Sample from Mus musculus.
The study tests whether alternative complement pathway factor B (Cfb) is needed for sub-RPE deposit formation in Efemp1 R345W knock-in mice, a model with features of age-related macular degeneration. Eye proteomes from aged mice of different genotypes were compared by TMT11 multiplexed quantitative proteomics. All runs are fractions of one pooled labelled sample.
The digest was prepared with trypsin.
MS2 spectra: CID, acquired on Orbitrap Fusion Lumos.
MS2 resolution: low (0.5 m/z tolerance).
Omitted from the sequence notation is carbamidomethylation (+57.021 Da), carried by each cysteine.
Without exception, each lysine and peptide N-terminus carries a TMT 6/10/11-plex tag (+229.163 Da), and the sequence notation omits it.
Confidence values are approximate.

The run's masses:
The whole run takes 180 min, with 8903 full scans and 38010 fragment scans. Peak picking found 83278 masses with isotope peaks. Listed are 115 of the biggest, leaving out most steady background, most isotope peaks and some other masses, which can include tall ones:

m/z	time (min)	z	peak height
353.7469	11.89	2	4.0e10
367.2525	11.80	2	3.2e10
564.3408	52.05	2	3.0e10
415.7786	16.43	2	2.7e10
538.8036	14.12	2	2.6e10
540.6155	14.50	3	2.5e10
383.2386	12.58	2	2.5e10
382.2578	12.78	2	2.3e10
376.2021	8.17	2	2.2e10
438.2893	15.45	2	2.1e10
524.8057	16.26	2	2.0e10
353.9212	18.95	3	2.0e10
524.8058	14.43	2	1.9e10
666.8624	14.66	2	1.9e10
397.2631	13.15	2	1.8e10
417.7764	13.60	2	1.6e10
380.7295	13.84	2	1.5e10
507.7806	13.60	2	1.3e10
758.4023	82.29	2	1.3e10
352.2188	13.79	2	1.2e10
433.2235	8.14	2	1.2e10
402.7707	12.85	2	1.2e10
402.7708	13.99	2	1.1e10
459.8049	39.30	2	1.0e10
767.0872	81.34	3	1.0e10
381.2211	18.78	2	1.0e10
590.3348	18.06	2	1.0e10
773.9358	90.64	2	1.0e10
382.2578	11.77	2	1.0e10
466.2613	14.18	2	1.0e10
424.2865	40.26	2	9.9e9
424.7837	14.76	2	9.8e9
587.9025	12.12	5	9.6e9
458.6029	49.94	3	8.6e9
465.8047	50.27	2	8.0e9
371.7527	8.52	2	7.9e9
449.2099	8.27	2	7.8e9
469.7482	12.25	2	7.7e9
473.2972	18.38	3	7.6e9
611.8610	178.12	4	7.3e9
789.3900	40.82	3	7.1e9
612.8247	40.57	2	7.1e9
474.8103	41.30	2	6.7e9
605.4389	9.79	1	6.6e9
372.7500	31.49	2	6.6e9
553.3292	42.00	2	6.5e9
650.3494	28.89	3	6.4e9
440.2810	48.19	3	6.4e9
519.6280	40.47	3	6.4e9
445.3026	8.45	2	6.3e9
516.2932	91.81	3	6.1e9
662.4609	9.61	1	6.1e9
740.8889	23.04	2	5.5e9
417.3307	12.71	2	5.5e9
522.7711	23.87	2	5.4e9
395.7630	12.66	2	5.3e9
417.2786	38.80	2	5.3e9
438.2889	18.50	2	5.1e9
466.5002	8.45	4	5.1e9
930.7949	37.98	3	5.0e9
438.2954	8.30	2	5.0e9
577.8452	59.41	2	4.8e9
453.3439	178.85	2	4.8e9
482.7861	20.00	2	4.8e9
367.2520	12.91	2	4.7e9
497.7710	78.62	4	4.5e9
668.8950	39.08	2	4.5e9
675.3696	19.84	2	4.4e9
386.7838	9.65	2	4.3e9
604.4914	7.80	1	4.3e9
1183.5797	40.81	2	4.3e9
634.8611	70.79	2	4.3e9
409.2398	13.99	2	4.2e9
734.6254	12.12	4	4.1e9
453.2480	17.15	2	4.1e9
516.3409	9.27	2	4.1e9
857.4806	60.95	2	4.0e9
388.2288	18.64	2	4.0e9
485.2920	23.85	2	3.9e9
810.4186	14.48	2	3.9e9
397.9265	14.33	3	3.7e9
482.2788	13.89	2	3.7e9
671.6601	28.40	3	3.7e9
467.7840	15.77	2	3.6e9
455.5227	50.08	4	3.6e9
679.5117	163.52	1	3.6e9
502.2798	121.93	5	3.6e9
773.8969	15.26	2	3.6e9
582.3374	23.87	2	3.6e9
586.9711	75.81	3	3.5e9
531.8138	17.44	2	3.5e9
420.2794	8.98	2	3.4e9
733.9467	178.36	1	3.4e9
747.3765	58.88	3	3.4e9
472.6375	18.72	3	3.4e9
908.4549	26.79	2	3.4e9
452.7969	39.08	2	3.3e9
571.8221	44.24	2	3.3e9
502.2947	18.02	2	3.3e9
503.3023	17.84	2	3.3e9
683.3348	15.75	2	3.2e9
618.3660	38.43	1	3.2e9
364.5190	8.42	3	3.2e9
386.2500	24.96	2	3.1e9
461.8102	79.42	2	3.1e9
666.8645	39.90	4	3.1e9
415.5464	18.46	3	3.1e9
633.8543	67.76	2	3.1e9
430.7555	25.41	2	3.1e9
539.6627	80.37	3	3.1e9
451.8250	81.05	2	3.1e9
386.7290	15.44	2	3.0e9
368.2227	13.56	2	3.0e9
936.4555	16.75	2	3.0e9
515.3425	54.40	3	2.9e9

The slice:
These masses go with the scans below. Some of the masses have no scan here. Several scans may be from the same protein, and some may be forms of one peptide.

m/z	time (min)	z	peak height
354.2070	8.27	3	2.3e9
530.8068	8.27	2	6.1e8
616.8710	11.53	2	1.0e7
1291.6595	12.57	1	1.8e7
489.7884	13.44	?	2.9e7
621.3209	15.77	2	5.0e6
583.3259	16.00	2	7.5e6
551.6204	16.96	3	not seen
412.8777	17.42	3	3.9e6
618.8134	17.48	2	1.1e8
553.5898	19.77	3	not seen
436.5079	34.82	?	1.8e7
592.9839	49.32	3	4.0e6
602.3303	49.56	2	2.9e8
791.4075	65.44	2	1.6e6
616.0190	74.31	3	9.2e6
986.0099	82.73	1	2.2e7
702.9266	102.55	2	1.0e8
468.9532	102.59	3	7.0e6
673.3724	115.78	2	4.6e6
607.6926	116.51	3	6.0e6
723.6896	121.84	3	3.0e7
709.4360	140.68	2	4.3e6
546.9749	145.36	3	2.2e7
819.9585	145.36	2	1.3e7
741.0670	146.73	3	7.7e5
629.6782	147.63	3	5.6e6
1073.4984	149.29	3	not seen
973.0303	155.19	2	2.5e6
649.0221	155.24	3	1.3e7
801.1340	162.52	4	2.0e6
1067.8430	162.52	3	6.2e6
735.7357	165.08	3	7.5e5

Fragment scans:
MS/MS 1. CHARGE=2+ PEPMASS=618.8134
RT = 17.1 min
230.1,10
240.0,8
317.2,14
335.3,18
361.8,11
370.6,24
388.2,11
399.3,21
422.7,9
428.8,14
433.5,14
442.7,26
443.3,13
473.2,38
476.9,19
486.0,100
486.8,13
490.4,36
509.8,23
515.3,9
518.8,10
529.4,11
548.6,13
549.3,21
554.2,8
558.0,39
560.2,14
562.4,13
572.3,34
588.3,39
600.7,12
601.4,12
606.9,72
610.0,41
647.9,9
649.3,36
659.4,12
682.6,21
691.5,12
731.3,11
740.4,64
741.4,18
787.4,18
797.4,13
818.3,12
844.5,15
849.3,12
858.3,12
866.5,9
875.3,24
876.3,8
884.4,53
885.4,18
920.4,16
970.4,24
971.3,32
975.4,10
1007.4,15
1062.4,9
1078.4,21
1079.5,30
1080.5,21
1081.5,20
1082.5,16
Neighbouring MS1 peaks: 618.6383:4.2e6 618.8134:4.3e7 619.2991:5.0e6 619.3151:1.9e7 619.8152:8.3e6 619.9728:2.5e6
Interpreted peaks:
- 649.3: y6
- 849.3: y8 +AE
- 920.4: y9 +A
- 317.2: b1 +S
- 388.2: b2 +A
- 588.3: b4 +AE
- 659.4: b5 +A
- 787.4: b6 +Q
- 844.5: b7 +G
- 975.4: b8 +M
- 1062.4: b9 +S
- 560.2: a4 or y5-18
- 610.0: prec-18^2+
Likeliest peptide: SAAEAQGMSR (prob. 99%)
Source protein: Complexin-3 (Cplx3, Q8R1B5)

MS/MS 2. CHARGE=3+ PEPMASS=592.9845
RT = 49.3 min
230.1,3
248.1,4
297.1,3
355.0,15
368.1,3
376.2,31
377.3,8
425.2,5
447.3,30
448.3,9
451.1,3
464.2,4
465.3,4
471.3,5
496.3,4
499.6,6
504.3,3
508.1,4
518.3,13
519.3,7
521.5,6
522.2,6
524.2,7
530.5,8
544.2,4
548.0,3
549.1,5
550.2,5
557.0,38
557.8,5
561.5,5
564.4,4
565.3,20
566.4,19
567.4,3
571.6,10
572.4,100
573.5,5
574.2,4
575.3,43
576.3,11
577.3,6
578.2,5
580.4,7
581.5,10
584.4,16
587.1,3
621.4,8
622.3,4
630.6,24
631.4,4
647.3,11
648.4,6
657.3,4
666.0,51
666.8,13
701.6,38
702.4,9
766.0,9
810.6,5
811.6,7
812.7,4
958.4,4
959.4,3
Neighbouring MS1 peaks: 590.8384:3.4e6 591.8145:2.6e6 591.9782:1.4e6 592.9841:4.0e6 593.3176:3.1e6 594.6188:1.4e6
Interpreted peaks:
- 376.2: y1 +K
- 447.3: y2 +A
- 518.3: y3 +A
- 647.3: y4 +E
- 958.4: b8
- 630.6: b11^2+ +TAE
- 666.0: b12^2+ +A
- 701.6: b13^2+ +A
- 557.0: b10-18^2+
- 621.4: b11-18^2+
- 530.5: b9^2+ or y9-17^2+
- 666.8: y12-17^2+ or y12-18^2+
- 377.3: y1 isotope
- 448.3: y2 isotope
- 648.4: y4 isotope
Likeliest peptide: TPGDTEGATAEAAK (prob. 90%)
Source protein: Cortactin-binding protein 2 (Cttnbp2, B9EJA2)

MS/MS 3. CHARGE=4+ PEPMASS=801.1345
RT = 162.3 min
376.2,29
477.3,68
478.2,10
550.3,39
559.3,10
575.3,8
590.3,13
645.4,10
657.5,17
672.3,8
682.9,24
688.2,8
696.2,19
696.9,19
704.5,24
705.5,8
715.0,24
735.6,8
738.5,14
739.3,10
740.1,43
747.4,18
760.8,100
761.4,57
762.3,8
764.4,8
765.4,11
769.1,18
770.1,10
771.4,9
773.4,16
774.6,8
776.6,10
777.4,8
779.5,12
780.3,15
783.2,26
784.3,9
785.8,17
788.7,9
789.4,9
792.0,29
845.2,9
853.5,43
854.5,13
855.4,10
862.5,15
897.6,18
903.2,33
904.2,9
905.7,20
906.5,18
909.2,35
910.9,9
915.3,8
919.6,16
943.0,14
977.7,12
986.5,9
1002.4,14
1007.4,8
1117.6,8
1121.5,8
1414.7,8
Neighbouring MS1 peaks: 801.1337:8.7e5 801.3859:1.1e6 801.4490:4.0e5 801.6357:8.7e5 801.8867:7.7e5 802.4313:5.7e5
Interpreted peaks:
- 376.2: y1 +K
- 477.3: y2 +T
- 590.3: y3 +I
- 704.5: y4 +N
- 740.1: y11^2+
- 919.6: y14^2+ +ETE
- 575.3: b3 +DVM
- 1007.4: b7
- 1121.5: b8 +N
- 862.5: b13^2+
- 853.5: b13-18^2+
- 1117.6: b18-18^2+
- 478.2: y2 isotope
- 705.5: y4 isotope
Likeliest peptide: DVMSDETNNEETESPSQEFVNITK (prob. 99%)
Source protein: Microtubule-associated protein 1B (Map1b, P14873)

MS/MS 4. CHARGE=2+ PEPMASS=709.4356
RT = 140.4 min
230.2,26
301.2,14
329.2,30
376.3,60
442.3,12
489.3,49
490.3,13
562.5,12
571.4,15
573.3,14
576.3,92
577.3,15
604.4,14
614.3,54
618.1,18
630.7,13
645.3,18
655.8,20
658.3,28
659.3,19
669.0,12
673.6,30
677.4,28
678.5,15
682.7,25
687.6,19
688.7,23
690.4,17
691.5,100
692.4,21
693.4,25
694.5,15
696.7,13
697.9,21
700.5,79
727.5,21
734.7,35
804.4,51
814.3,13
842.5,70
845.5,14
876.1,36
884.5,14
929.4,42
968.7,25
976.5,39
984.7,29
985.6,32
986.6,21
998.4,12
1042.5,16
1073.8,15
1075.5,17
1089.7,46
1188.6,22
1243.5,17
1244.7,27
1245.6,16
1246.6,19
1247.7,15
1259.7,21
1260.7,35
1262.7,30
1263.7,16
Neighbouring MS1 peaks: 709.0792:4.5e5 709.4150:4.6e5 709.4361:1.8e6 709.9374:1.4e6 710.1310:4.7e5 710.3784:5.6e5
Interpreted peaks:
- 376.3: y1 +K
- 576.3: y3 +TV
- 691.5: y4 +D
- 804.4: y5 +L
- 976.5: y7 +GD
- 1089.7: y8 +I
- 329.2: b1 +V
- 442.3: b2 +I
- 614.3: b4 +GD
- 727.5: b5 +L
- 842.5: b6 +D
- 1042.5: b8 +TV
- 301.2: a1
- 700.5: prec-18^2+
- 577.3: y3 isotope
- 692.4: y4 isotope
Likeliest peptide: VIGDLDTVK (prob. 99%)
Source protein: E3 ubiquitin-protein ligase MIB2 (Mib2, Q8R516)

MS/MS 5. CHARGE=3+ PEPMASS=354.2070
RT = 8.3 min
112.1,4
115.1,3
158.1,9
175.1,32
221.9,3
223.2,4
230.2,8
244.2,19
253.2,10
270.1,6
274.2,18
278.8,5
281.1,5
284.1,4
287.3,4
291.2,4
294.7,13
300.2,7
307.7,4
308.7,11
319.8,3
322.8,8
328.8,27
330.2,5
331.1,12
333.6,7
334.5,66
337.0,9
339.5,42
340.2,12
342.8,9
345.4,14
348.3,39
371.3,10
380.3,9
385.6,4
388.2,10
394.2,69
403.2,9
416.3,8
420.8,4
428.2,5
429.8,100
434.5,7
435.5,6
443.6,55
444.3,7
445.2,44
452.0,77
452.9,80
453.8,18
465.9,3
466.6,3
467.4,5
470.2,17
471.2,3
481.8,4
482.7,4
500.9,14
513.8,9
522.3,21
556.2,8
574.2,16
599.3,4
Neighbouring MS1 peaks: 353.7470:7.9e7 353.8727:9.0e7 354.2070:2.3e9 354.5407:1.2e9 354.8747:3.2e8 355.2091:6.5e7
Interpreted peaks:
- 175.1: y1 +R
- 274.2: y2 +V
- 388.2: y3 +N
- 445.2: y4 +G
- 223.2: y4^2+
- 574.2: y5 +E
- 331.1: b1 +T
- 308.7: b3^2+ +RE
- 394.2: b5^2+ +GN
- 443.6: b6^2+ +V
- 158.1: y1-17
- 556.2: y5-18
- 470.2: b2-17
- 599.3: b3-17
- 244.2: b2^2+ or y6^3+
- 348.3: prec-18^3+
- 471.2: b2-17 isotope
Likeliest peptide: TREGNVR (prob. 99%)
Source protein: Guanine nucleotide-binding protein G(I)/G(S)/G(T) subunit beta-2 (Gnb2, P62880) (or a close relative)

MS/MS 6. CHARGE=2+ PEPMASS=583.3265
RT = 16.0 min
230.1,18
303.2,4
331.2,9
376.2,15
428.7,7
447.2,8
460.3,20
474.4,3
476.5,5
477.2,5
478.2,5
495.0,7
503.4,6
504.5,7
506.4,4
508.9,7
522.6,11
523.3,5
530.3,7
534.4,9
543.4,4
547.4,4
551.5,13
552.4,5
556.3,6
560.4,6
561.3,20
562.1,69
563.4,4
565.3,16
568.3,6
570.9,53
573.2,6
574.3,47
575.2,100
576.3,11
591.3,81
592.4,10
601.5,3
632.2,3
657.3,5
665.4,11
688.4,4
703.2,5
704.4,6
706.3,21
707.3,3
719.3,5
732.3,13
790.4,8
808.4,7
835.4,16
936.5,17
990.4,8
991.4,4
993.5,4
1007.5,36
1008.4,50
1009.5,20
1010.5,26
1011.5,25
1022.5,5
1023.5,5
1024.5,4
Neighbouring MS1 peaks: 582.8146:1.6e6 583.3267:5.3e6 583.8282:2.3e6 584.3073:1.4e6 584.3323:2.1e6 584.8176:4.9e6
Interpreted peaks:
- 376.2: y1 +K
- 447.2: y2 +A
- 534.4: y3 +S
- 591.3: y4 +G
- 706.3: y5 +D
- 835.4: y6 +E
- 331.2: b1 +T
- 460.3: b2 +E
- 575.2: b3 +D
- 632.2: b4 +G
- 719.3: b5 +S
- 790.4: b6 +A
- 573.2: y4-18
- 688.4: y5-18
- 303.2: a1
- 574.3: prec-18^2+
- 576.3: b3 isotope
- 592.4: y4 isotope
- 707.3: y5 isotope
Likeliest peptide: TEDGSAK (prob. 99%)
Source protein: Sodium/calcium exchanger 2 (Slc8a2, Q8K596)

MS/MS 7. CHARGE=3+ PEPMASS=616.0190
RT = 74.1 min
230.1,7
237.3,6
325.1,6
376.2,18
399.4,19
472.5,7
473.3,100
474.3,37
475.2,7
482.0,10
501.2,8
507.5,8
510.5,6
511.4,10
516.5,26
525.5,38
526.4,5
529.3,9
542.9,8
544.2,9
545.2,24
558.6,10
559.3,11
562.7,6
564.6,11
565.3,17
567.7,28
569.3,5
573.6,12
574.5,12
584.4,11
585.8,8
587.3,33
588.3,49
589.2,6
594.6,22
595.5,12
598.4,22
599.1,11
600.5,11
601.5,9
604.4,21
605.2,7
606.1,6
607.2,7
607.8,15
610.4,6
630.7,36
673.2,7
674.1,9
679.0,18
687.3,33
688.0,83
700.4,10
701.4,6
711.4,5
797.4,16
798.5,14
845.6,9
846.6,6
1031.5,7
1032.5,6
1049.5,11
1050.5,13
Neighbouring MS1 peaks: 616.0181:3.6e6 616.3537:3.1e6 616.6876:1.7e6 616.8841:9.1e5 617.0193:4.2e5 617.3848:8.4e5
Interpreted peaks:
- 376.2: y1 +K
- 237.3: y2^2+ +P
- 587.3: y3 +N
- 700.4: y4 +L
- 797.4: y5 +P
- 399.4: y5^2+
- 542.9: y8^2+ +LSS
- 673.2: y11^2+ +SSS
- 501.2: b2 +RD
- 588.3: b3 +S
- 482.0: b7^2+
- 1049.5: b8 +S
- 525.5: b8^2+
- 630.7: b10^2+ +PL
- 687.3: b11^2+ +N
- 569.3: y3-18
- 1031.5: b8-18
- 473.3: y2 or a2
- 589.2: b3 isotope
- 701.4: y4 isotope
Likeliest peptide: RDSSSLSSPLNPK (prob. 99%)
Source protein: Tyrosine-protein kinase BAZ1B (Baz1b, Q9Z277)

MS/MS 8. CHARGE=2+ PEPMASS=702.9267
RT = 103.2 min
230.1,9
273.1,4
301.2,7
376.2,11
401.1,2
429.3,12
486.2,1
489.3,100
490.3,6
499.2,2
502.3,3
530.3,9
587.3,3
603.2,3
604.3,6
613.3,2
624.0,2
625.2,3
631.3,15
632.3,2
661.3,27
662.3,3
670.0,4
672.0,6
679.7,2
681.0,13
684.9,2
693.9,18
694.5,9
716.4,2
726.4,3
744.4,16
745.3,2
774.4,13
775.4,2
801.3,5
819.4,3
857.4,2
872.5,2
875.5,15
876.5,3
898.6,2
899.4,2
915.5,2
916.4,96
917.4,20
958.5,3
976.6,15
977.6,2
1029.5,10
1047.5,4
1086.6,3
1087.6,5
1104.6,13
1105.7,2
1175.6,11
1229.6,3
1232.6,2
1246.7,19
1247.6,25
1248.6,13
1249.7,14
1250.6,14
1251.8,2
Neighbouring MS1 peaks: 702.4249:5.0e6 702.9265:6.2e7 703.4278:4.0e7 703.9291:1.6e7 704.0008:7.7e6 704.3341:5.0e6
Interpreted peaks:
- 376.2: y1 +K
- 489.3: y2 +L
- 604.3: y3 +D
- 661.3: y4 +G
- 774.4: y5 +L
- 875.5: y6 +T
- 976.6: y7 +T
- 1104.6: y8 +Q
- 301.2: b1 +A
- 429.3: b2 +Q
- 530.3: b3 +T
- 631.3: b4 +T
- 744.4: b5 +L
- 801.3: b6 +G
- 916.4: b7 +D
- 1029.5: b8 +L
- 587.3: y3-17
- 857.4: y6-18
- 958.5: y7-18
- 1086.6: y8-18
- 1087.6: y8-17
- 613.3: b4-18
- 726.4: b5-18
- 898.6: b7-18
- 273.1: a1
- 502.3: a3
- 693.9: prec-18^2+
- 490.3: y2 isotope
- 632.3: b4 isotope
- 662.3: y4 isotope
- 745.3: b5 isotope
- 775.4: y5 isotope
- 876.5: y6 isotope
- 917.4: b7 isotope
- 977.6: y7 isotope
- 1105.7: y8 isotope
Likeliest peptide: AQTTLGDLK (prob. 99%)
Source protein: Complexin-3 (Cplx3, Q8R1B5)

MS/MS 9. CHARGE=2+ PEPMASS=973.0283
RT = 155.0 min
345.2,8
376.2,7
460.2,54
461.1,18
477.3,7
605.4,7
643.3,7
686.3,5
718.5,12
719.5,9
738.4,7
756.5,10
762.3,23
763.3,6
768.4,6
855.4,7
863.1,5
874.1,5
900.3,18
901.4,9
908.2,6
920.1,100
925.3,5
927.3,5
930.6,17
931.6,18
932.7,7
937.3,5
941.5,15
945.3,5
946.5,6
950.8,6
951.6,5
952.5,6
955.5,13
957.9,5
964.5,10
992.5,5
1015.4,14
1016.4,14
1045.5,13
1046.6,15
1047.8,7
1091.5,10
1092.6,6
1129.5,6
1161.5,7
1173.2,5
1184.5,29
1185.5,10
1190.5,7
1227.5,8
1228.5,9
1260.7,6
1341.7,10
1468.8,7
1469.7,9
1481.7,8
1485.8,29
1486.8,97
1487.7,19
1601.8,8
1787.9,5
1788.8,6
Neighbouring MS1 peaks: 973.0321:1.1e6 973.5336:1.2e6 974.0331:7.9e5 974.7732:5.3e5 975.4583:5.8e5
Interpreted peaks:
- 376.2: y1 +K
- 477.3: y2 +T
- 605.4: y3 +Q
- 718.5: y4 +L
- 930.6: y6 +LV
- 1045.5: y7 +D
- 1485.8: y11
- 345.2: b1 +D
- 460.2: b2 +D
- 686.3: b4 +PE
- 900.3: b6 +VD
- 1015.4: b7 +D
- 1227.5: b9 +LV
- 768.4: b5-17
- 461.1: b2 isotope
- 901.4: b6 isotope
Likeliest peptide: DDPEVDDLVLQTK (prob. 99%)
Source protein: Tyrosine-protein kinase BAZ1B (Baz1b, Q9Z277)

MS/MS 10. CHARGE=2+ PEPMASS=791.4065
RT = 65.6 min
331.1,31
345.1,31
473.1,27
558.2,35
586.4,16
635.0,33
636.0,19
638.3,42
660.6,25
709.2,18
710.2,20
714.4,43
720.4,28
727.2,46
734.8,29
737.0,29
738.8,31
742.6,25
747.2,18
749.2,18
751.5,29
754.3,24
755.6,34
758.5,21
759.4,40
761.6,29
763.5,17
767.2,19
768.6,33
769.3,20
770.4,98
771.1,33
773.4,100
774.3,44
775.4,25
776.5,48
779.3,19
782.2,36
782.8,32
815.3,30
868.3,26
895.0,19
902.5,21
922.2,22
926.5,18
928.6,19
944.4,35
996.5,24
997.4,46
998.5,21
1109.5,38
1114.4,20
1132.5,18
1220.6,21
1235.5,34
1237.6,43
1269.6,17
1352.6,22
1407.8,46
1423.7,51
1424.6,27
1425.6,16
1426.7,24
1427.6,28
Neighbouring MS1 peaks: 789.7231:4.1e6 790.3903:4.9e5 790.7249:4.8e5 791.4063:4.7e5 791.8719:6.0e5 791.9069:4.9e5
Interpreted peaks:
- 638.3: y5
- 767.2: y6 +E
- 868.3: y7 +T
- 996.5: y8 +Q
- 1109.5: y9 +I
- 1237.6: y10 +Q
- 345.1: b1 +D
- 473.1: b2 +Q
- 586.4: b3 +I
- 714.4: b4 +Q
- 815.3: b5 +T
- 944.4: b6 +E
- 1132.5: b8 +TS
- 1407.8: b10 +FQ
- 1220.6: y10-17
- 926.5: b6-18
- 558.2: a3
- 782.2: prec-18^2+
Likeliest peptide: DQIQTETSFQR (prob. 99%)
Source protein: Mucin-4 (Muc4, Q8JZM8)

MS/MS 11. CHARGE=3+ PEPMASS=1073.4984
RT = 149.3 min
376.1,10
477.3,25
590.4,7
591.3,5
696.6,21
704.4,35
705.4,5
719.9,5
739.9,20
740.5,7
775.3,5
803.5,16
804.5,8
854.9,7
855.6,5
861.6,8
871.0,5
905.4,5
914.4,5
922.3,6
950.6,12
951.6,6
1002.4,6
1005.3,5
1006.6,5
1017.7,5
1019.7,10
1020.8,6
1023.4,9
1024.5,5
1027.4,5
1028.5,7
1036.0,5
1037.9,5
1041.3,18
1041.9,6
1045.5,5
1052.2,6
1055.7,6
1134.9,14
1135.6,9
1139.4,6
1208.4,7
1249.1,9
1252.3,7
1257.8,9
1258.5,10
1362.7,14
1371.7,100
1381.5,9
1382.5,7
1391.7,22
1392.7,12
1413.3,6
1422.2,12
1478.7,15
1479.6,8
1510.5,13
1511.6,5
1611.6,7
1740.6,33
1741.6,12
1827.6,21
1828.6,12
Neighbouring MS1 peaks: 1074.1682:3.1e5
Relative to scan 3, the neutral mass is about 16.96 Da heavier. The peaks in common include scan 3's y1, y2, y3, y4 and y11^2+. Shifted by that mass, divided by the ion's charge: that scan's b13^2+ to 871.0.
Interpreted peaks:
- 376.1: y1 +K
- 477.3: y2 +T
- 590.4: y3 +I
- 704.4: y4 +N
- 803.5: y5 +V
- 950.6: y6 +F
- 1391.7: y10
- 696.6: y10^2+
- 1478.7: y11 +S
- 739.9: y11^2+
- 854.9: y13^2+ +TE
- 1041.3: y16^2+ +N[Deamidated]EE
- 922.3: b6
- 1023.4: b7 +T
- 1252.3: b9 +NN[Deamidated]
- 1381.5: b10 +E
- 1510.5: b11 +E
- 1611.6: b12 +T
- 1740.6: b13 +E
- 871.0: b13^2+
- 1827.6: b14 +S
- 914.4: b14^2+
- 1006.6: b16^2+ +PS
- 1134.9: b18^2+ +QE
- 1208.4: b19^2+ +F
- 1257.8: b20^2+ +V
- 1371.7: b22^2+ +NI
- 1422.2: b23^2+ +T
- 775.3: b5-18
- 1005.3: b7-18
- 1249.1: b20-18^2+
- 1362.7: b22-18^2+
- 1413.3: b23-18^2+
- 705.4: y4 isotope
- 951.6: y6 isotope
- 1024.5: b7 isotope
- 1382.5: b10 isotope
- 1392.7: y10 isotope
- 1479.6: y11 isotope
- 1511.6: b11 isotope
- 1741.6: b13 isotope
- 1828.6: b14 isotope
Likeliest peptide: DVM[Oxidation]SDETNN[Deamidated]EETESPSQEFVNITK (prob. 55%); or DVM[Oxidation]SDETN[Deamidated]NEETESPSQEFVNITK (prob. 40%)
Same sequence; the site is what is uncertain.
Source protein: Microtubule-associated protein 1B (Map1b, P14873)

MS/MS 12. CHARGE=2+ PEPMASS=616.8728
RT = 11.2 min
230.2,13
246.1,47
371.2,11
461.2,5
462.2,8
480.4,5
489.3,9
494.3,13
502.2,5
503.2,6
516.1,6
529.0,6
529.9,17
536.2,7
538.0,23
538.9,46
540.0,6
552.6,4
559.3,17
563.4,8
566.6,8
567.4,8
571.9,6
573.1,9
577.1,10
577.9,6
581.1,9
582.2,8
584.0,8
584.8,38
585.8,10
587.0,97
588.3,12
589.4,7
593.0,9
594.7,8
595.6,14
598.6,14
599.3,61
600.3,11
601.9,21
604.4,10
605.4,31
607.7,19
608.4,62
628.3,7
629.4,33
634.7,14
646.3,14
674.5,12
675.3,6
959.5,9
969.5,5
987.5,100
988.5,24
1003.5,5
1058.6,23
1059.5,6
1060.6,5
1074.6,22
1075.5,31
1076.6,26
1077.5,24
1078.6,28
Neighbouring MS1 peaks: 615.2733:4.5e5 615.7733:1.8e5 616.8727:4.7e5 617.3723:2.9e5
Interpreted peaks:
- 246.1: y2 +AR
- 462.2: y4 +SE
- 674.5: b2 +KS
- 987.5: b5 +PSE
- 494.3: b5^2+
- 1058.6: b6 +A
- 529.9: b6^2+
- 628.3: y6-18
- 969.5: b5-18
- 559.3: y5 or a1
- 646.3: y6 or a2
- 607.7: prec-18^2+
- 675.3: b2 isotope
- 988.5: b5 isotope
- 1059.5: b6 isotope
Likeliest peptide: KSPSEAR (prob. 95%)
Source protein: Microtubule-associated protein 1B (Map1b, P14873)

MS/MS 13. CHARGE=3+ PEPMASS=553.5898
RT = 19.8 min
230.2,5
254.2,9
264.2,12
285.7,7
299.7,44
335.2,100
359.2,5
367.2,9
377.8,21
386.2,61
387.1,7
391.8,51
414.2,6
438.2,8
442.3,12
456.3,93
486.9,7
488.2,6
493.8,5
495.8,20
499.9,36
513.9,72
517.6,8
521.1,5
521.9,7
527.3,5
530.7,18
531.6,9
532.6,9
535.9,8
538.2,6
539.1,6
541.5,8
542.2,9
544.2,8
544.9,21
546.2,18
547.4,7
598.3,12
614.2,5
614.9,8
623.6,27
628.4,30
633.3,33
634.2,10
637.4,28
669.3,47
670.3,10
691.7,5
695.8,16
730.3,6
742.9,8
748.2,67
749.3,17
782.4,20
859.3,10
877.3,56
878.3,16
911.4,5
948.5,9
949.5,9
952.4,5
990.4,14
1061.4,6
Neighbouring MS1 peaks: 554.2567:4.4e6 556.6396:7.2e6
Interpreted peaks:
- 386.2: y3 +PNR
- 546.2: y4 +C
- 633.3: y5 +S
- 748.2: y6 +D
- 877.3: y7 +E
- 990.4: y8 +L
- 495.8: y8^2+
- 1061.4: y9 +A
- 367.2: b1 +H
- 527.3: b2 +C
- 264.2: b2^2+
- 598.3: b3 +A
- 299.7: b3^2+
- 669.3: b4 +A
- 335.2: b4^2+
- 782.4: b5 +L
- 391.8: b5^2+
- 911.4: b6 +E
- 456.3: b6^2+
- 513.9: b7^2+ +D
- 637.4: b9^2+ +SC
- 742.9: b11^2+ +PN
- 730.3: y6-18
- 859.3: y7-18
- 628.4: b9-18^2+
- 387.1: y3 isotope
- 547.4: y4 isotope
- 634.2: y5 isotope
- 670.3: b4 isotope
- 749.3: y6 isotope
- 878.3: y7 isotope
Likeliest peptide: HCAALEDSCPNR (prob. 99%)
Source protein: Mucin-4 (Muc4, Q8JZM8)

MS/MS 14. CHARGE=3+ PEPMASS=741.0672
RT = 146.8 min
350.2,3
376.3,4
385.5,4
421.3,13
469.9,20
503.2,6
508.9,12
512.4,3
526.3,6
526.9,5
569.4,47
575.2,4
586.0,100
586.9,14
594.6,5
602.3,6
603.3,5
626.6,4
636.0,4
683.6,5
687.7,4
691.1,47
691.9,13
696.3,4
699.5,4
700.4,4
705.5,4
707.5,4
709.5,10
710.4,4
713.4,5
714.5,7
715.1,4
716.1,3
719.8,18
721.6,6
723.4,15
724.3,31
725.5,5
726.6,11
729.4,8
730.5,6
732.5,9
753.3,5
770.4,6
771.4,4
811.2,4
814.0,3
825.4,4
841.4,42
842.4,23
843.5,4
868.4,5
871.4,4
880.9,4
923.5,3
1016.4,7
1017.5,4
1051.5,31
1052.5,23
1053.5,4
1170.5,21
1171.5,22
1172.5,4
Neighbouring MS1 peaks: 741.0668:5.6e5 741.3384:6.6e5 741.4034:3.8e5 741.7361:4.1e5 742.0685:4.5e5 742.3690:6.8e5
Interpreted peaks:
- 1016.4: y9
- 508.9: y9^2+
- 1170.5: y11 +PG
- 586.0: y11^2+
- 691.1: y13^2+ +PL
- 726.6: y14^2+ +A
- 503.2: b3 +TGD
- 602.3: b4 +V
- 699.5: b5 +P
- 770.4: b6 +A
- 841.4: b7 +A
- 421.3: b7^2+
- 469.9: b8^2+ +P
- 1051.5: b9 +L
- 691.9: b13-18^2+ or b13-17^2+
- 842.4: b7 isotope
- 1017.5: y9 isotope
- 1052.5: b9 isotope
Likeliest peptide: TGDVPAAPLPGPPNITM[Oxidation]ATR (prob. 90%)
Source protein: Serine/threonine-protein phosphatase 4 regulatory subunit 1 (Ppp4r1, Q8K2V1)

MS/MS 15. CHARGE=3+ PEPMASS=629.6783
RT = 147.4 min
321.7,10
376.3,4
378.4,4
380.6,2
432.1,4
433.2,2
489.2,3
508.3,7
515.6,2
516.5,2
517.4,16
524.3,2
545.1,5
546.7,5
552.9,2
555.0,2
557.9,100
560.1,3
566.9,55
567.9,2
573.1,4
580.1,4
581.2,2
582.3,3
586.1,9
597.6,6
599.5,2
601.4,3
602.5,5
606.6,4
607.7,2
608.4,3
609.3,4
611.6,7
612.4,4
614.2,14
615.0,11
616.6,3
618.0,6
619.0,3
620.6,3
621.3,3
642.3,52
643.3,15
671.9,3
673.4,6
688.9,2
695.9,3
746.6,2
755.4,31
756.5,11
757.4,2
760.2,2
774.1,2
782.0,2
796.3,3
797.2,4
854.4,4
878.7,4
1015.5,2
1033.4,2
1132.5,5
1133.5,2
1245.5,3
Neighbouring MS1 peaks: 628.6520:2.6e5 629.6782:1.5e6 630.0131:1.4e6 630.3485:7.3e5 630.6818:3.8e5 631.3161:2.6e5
Interpreted peaks:
- 432.1: y3 +CPR
- 642.3: y5 +PI
- 321.7: y5^2+
- 755.4: y6 +I
- 854.4: y7 +V
- 489.2: b3 +STA
- 673.4: b5 +AL
- 517.4: b9^2+
- 1132.5: b10 +V
- 566.9: b10^2+
- 1245.5: b11 +I
- 671.9: b12^2+ +P
- 1015.5: b9-18
- 557.9: b10-18^2+
- 614.2: b11-18^2+
- 643.3: y5 isotope
- 756.5: y6 isotope
- 1133.5: b10 isotope
Likeliest peptide: STAALSGDTVIPICPR (prob. 99%)
Source protein: Isoform 2 of Ensconsin (Map7, O88735-2)

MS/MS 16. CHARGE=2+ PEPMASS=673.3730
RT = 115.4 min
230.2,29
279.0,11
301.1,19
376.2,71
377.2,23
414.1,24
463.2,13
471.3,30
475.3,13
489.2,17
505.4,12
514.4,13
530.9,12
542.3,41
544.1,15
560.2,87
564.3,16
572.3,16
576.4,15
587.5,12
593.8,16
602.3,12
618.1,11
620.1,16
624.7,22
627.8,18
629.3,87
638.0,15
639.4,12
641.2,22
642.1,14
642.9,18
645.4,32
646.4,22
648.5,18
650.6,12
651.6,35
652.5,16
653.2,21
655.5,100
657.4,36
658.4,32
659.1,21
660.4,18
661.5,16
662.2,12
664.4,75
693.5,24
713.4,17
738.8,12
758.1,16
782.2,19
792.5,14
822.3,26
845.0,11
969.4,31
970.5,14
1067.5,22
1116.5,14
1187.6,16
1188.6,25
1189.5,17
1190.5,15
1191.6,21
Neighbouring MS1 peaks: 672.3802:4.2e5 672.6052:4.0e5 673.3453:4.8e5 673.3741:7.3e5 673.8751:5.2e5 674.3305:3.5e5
Interpreted peaks:
- 376.2: y1 +K
- 463.2: y2 +S
- 564.3: y3 +T
- 822.3: y5 +EE
- 969.4: y6 +F
- 377.2: b1 +F
- 653.2: b3 +FE
- 664.4: prec-18^2+
Likeliest peptide: FFEETSK (prob. 99%)
Source protein: Protein Shroom2 (Shroom2, A2ALU4)

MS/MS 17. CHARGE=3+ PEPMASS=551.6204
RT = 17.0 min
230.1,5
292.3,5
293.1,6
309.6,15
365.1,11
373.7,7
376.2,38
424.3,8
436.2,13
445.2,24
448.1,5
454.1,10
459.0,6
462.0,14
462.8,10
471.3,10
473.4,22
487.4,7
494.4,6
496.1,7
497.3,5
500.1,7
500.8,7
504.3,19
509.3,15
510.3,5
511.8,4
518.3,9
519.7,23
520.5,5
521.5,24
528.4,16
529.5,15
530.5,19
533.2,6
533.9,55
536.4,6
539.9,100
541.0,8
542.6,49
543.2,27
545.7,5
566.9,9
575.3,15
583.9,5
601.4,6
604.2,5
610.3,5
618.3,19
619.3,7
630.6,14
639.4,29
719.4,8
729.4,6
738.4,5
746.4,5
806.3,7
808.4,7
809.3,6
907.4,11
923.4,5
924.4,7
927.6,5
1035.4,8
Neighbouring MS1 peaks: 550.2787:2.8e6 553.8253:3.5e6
Interpreted peaks:
- 376.2: y1 +K
- 504.3: y2 +Q
- 618.3: y3 +N
- 309.6: y3^2+
- 746.4: y4 +Q
- 373.7: y4^2+
- 424.3: y5^2+ +T
- 719.4: b5
- 806.3: b6 +S
- 907.4: b7 +T
- 454.1: b7^2+
- 1035.4: b8 +Q
- 518.3: b8^2+
- 575.3: b9^2+ +N
- 639.4: b10^2+ +Q
- 601.4: y3-17
- 729.4: y4-17
- 445.2: b7-18^2+
- 509.3: b8-18^2+
- 619.3: y3 isotope
Likeliest peptide: TDASDSTQNQK (prob. 90%); or EQMECQLEK (prob. 5%)
Another sequence also explains some of the peaks.

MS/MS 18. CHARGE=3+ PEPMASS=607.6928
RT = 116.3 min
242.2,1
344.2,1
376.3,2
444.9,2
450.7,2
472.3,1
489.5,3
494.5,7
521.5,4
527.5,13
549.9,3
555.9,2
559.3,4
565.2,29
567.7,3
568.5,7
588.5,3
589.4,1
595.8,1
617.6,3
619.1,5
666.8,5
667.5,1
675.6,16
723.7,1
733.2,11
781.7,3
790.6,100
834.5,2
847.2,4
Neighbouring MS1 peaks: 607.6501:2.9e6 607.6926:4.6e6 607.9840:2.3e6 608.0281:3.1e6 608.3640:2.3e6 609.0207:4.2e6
Interpreted peaks:
- 489.5: y2 +LK
- 588.5: y3 +V
- 494.5: b7^2+
- 567.7: b8^2+ +F
- 617.6: b9^2+ +V
- 666.8: b10^2+ +V
- 589.4: y3 isotope
Likeliest peptide: RTAAENDFVVLK (prob. 90%)
Source protein: Keratin, type II cytoskeletal 4 (Krt4, P07744) (or a close relative)

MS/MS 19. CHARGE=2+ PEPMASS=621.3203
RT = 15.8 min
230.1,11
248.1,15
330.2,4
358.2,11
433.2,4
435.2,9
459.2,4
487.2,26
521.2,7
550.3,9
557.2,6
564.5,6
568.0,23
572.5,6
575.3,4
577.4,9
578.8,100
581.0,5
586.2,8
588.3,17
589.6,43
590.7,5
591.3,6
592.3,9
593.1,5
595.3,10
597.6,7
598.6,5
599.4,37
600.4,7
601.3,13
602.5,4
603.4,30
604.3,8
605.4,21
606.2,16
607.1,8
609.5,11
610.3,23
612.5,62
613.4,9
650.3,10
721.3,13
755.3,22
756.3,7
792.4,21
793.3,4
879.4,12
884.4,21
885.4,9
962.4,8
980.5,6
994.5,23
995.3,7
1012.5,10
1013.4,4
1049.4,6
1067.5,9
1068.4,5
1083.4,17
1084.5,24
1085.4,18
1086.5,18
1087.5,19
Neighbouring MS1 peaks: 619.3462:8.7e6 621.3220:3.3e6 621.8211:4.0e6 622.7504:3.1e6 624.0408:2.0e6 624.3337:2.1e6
Interpreted peaks:
- 521.2: y5
- 592.3: y6 +A
- 755.3: y7 +Y
- 884.4: y8 +E
- 358.2: b1 +Q
- 487.2: b2 +E
- 650.3: b3 +Y
- 721.3: b4 +A
- 792.4: b5 +A
- 879.4: b6 +S
- 980.5: b7 +T
- 1067.5: b8 +S
- 433.2: y4-17
- 575.3: y6-17
- 962.4: b7-18
- 1049.4: b8-18
- 330.2: a1
- 459.2: a2
- 612.5: prec-18^2+
- 593.1: y6 isotope
- 756.3: y7 isotope
- 793.3: b5 isotope
- 885.4: y8 isotope
- 1068.4: b8 isotope
Likeliest peptide: QEYAASTSR (prob. 99%)
Source protein: Isoform 2 of SLAIN motif-containing protein 2 (Slain2, Q8CI08-2) (or a close relative)

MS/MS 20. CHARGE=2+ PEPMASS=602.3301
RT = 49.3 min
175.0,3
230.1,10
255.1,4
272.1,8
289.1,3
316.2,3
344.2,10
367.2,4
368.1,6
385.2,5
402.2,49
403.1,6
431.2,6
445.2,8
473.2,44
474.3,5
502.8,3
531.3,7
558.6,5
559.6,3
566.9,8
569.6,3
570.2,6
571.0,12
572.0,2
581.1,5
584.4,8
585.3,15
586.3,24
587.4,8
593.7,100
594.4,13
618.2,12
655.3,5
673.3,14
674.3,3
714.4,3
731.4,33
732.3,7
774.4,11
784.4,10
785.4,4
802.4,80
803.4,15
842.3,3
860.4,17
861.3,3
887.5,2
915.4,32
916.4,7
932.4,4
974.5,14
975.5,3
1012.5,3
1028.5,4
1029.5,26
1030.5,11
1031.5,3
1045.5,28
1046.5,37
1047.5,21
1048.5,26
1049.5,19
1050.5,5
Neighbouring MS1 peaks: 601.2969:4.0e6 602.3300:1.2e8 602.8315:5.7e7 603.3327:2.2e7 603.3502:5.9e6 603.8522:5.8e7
Interpreted peaks:
- 175.0: y1 +R
- 289.1: y2 +N
- 402.2: y3 +L
- 531.3: y4 +E
- 618.2: y5 +S
- 731.4: y6 +I
- 860.4: y7 +E
- 344.2: b1 +N
- 473.2: b2 +E
- 586.3: b3 +I
- 673.3: b4 +S
- 802.4: b5 +E
- 915.4: b6 +L
- 1029.5: b7 +N
- 272.1: y2-17
- 385.2: y3-17
- 714.4: y6-17
- 842.3: y7-18
- 655.3: b4-18
- 784.4: b5-18
- 1012.5: b7-17
- 316.2: a1
- 445.2: a2
- 774.4: a5
- 887.5: a6
- 593.7: prec-18^2+
- 403.1: y3 isotope
- 474.3: b2 isotope
- 587.4: b3 isotope
- 674.3: b4 isotope
- 732.3: y6 isotope
- 803.4: b5 isotope
- 861.3: y7 isotope
- 916.4: b6 isotope
- 1030.5: b7 isotope
Likeliest peptide: NEISELNR (prob. 99%)
Source protein: Keratin, type II cytoskeletal 4 (Krt4, P07744) (or a close relative)

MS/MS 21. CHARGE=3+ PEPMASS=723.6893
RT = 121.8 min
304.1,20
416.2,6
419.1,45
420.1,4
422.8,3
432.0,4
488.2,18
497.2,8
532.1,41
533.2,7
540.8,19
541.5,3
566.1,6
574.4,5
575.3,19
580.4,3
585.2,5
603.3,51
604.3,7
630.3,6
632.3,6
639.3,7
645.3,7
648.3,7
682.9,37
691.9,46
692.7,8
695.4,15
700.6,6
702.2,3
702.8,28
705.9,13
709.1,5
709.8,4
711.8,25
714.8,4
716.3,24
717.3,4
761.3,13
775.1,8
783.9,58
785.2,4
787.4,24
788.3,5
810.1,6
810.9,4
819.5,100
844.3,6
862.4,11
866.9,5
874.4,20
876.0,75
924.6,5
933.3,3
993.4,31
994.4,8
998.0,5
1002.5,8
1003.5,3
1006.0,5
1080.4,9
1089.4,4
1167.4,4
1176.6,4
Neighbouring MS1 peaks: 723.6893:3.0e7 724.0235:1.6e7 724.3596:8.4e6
Interpreted peaks:
- 304.1: y2 +ER
- 419.1: y3 +D
- 532.1: y4 +L
- 603.3: y5 +A
- 716.3: y6 +L
- 787.4: y7 +A
- 874.4: y8 +S
- 1002.5: y9 +Q
- 1089.4: y10 +S
- 1176.6: y11 +S
- 632.3: b4
- 761.3: b5 +E
- 862.4: b6 +T
- 993.4: b7 +M
- 1080.4: b8 +S
- 540.8: b8^2+
- 1167.4: b9 +S
- 648.3: b10^2+ +Q
- 691.9: b11^2+ +S
- 783.9: b13^2+ +AL
- 819.5: b14^2+ +A
- 876.0: b15^2+ +L
- 998.0: b17^2+ +DE
- 575.3: b9-18^2+
- 639.3: b10-18^2+
- 682.9: b11-18^2+
- 866.9: b15-18^2+
- 420.1: y3 isotope
- 717.3: y6 isotope
- 788.3: y7 isotope
- 994.4: b7 isotope
- 1003.5: y9 isotope
Likeliest peptide: TSDVETMSSQSALALDER (prob. 99%)
Source protein: Microtubule-associated protein 1B (Map1b, P14873)

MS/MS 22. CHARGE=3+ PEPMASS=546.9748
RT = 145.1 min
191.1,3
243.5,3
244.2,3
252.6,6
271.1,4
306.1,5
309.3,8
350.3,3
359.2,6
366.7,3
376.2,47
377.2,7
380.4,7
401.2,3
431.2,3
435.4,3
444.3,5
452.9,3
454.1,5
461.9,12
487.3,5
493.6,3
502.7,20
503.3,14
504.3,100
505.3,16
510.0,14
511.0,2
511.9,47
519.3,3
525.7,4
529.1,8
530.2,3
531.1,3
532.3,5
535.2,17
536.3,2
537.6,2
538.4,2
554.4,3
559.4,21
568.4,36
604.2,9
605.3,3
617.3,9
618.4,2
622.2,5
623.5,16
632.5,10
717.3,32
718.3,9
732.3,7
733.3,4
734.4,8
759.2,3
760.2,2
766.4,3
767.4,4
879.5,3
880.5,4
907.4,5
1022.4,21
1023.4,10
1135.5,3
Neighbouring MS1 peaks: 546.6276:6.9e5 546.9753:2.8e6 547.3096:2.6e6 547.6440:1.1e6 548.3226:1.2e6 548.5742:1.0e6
Interpreted peaks:
- 376.2: y1 +K
- 504.3: y2 +Q
- 617.3: y3 +I
- 732.3: y4 +D
- 366.7: y4^2+
- 461.9: y5^2+ +W[Trp->Kynurenin]
- 503.3: b3 +SAD
- 604.2: b4 +T
- 717.3: b5 +L
- 907.4: b6 +W[Trp->Kynurenin]
- 1022.4: b7 +D
- 511.9: b7^2+
- 1135.5: b8 +I
- 568.4: b8^2+
- 632.5: b9^2+ +Q
- 502.7: b7-18^2+
- 559.4: b8-18^2+
- 623.5: b9-18^2+
- 377.2: y1 isotope
- 505.3: y2 isotope
- 605.3: b4 isotope
- 618.4: y3 isotope
- 718.3: b5 isotope
- 733.3: y4 isotope
- 1023.4: b7 isotope
Likeliest peptide: SADTLW[Trp->Kynurenin]DIQK (prob. 90%)
Source protein: L-lactate dehydrogenase B chain (Ldhb, P16125)

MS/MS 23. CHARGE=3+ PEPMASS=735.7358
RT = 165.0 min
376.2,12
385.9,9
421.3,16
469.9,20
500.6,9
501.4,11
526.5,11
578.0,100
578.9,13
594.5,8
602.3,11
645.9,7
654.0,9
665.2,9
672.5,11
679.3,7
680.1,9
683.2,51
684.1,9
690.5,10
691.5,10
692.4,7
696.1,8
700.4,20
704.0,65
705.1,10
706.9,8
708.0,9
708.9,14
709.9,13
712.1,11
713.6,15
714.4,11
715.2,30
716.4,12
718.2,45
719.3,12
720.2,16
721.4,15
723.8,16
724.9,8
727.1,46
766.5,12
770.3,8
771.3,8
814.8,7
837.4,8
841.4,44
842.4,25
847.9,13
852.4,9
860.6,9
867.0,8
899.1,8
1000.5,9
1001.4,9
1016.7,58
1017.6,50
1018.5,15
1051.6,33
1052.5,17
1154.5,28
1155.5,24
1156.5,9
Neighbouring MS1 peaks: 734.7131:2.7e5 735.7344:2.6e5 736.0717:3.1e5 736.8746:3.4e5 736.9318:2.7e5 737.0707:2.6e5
Relative to scan 14, the neutral mass is about 15.99 Da lighter. Shared peaks include that scan's b4, b6, b7 and b9. Shifted by that mass, divided by the ion's charge: that scan's y9 to 1000.5, y11 to 1154.5, y11^2+ to 578.0, y13^2+ to 683.2, y14^2+ to 718.2.
Interpreted peaks:
- 1000.5: y9
- 1154.5: y11 +PG
- 578.0: y11^2+
- 683.2: y13^2+ +PL
- 718.2: y14^2+ +A
- 602.3: b4
- 770.3: b6 +PA
- 841.4: b7 +A
- 1051.6: b9 +PL
- 700.4: b13^2+
- 594.5: b11-18^2+
- 842.4: b7 isotope
- 1052.5: b9 isotope
- 1155.5: y11 isotope
Likeliest peptide: TGDVPAAPLPGPPNITMATR (prob. 90%)
Source protein: Serine/threonine-protein phosphatase 4 regulatory subunit 1 (Ppp4r1, Q8K2V1)

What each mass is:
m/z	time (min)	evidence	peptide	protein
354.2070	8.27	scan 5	TREGNVR	Gnb2 (or a close relative)
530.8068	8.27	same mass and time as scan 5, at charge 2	TREGNVR	Gnb2 (or a close relative)
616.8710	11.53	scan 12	KSPSEAR	Map1b
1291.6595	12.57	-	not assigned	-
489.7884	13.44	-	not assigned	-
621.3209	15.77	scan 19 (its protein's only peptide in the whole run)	QEYAASTSR	Slain2 (or a close relative) (rests on one peptide)
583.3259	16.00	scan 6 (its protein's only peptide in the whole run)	TEDGSAK	Slc8a2 (rests on one peptide)
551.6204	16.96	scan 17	TDASDSTQNQK	-
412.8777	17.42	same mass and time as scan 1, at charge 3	SAAEAQGMSR	Cplx3
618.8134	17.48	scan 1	SAAEAQGMSR	Cplx3
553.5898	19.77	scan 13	HCAALEDSCPNR	Muc4
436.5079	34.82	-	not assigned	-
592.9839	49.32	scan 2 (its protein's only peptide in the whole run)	TPGDTEGATAEAAK	Cttnbp2 (rests on one peptide)
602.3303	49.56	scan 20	NEISELNR	Krt4 (or a close relative)
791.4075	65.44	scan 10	DQIQTETSFQR	Muc4
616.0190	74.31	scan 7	RDSSSLSSPLNPK	Baz1b
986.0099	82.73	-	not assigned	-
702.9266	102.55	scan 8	AQTTLGDLK	Cplx3
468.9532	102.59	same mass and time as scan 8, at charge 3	AQTTLGDLK	Cplx3
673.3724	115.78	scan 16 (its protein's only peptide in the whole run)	FFEETSK	Shroom2 (rests on one peptide)
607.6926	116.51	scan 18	RTAAENDFVVLK	Krt4 (or a close relative)
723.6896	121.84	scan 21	TSDVETMSSQSALALDER	Map1b
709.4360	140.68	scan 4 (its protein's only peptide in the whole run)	VIGDLDTVK	Mib2 (rests on one peptide)
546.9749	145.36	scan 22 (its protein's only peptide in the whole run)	SADTLW[Trp->Kynurenin]DIQK	Ldhb (rests on one peptide)
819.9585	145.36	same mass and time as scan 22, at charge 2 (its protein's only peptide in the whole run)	SADTLW[Trp->Kynurenin]DIQK	Ldhb (rests on one peptide)
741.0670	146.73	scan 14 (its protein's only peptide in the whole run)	TGDVPAAPLPGPPNITM[Oxidation]ATR	Ppp4r1 (rests on one peptide)
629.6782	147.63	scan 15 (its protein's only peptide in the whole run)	STAALSGDTVIPICPR	Map7 (rests on one peptide)
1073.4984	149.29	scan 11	DVM[Oxidation]SDETNN[Deamidated]EETESPSQEFVNITK (site uncertain)	Map1b
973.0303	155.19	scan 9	DDPEVDDLVLQTK	Baz1b
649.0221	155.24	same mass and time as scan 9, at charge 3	DDPEVDDLVLQTK	Baz1b
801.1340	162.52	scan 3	DVMSDETNNEETESPSQEFVNITK	Map1b
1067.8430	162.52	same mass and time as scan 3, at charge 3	DVMSDETNNEETESPSQEFVNITK	Map1b
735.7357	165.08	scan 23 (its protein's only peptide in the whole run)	TGDVPAAPLPGPPNITMATR	Ppp4r1 (rests on one peptide)

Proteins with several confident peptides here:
- Scans 1 and 8: 2 peptides of Complexin-3 (Cplx3, Q8R1B5). These scans cover residues 32-41 and 141-149 of its 158 residues.
- Scans 3, 11, 12 and 21: 3 peptides of Microtubule-associated protein 1B (Map1b, P14873). These scans cover residues 1138-1161, 1473-1490 and 2067-2073 of its 2464 residues.
- Scans 7 and 9: 2 peptides of Tyrosine-protein kinase BAZ1B (Baz1b, Q9Z277). These scans cover residues 323-335 and 1319-1331 of its 1479 residues.
- Scans 10 and 13: 2 peptides of Mucin-4 (Muc4, Q8JZM8). These scans cover residues 1571-1581 and 3164-3175 of its 3470 residues.
- Scans 18 and 20: 2 peptides of Keratin, type II cytoskeletal 4 (Krt4, P07744). These scans cover residues 243-254 and 362-369 of its 525 residues.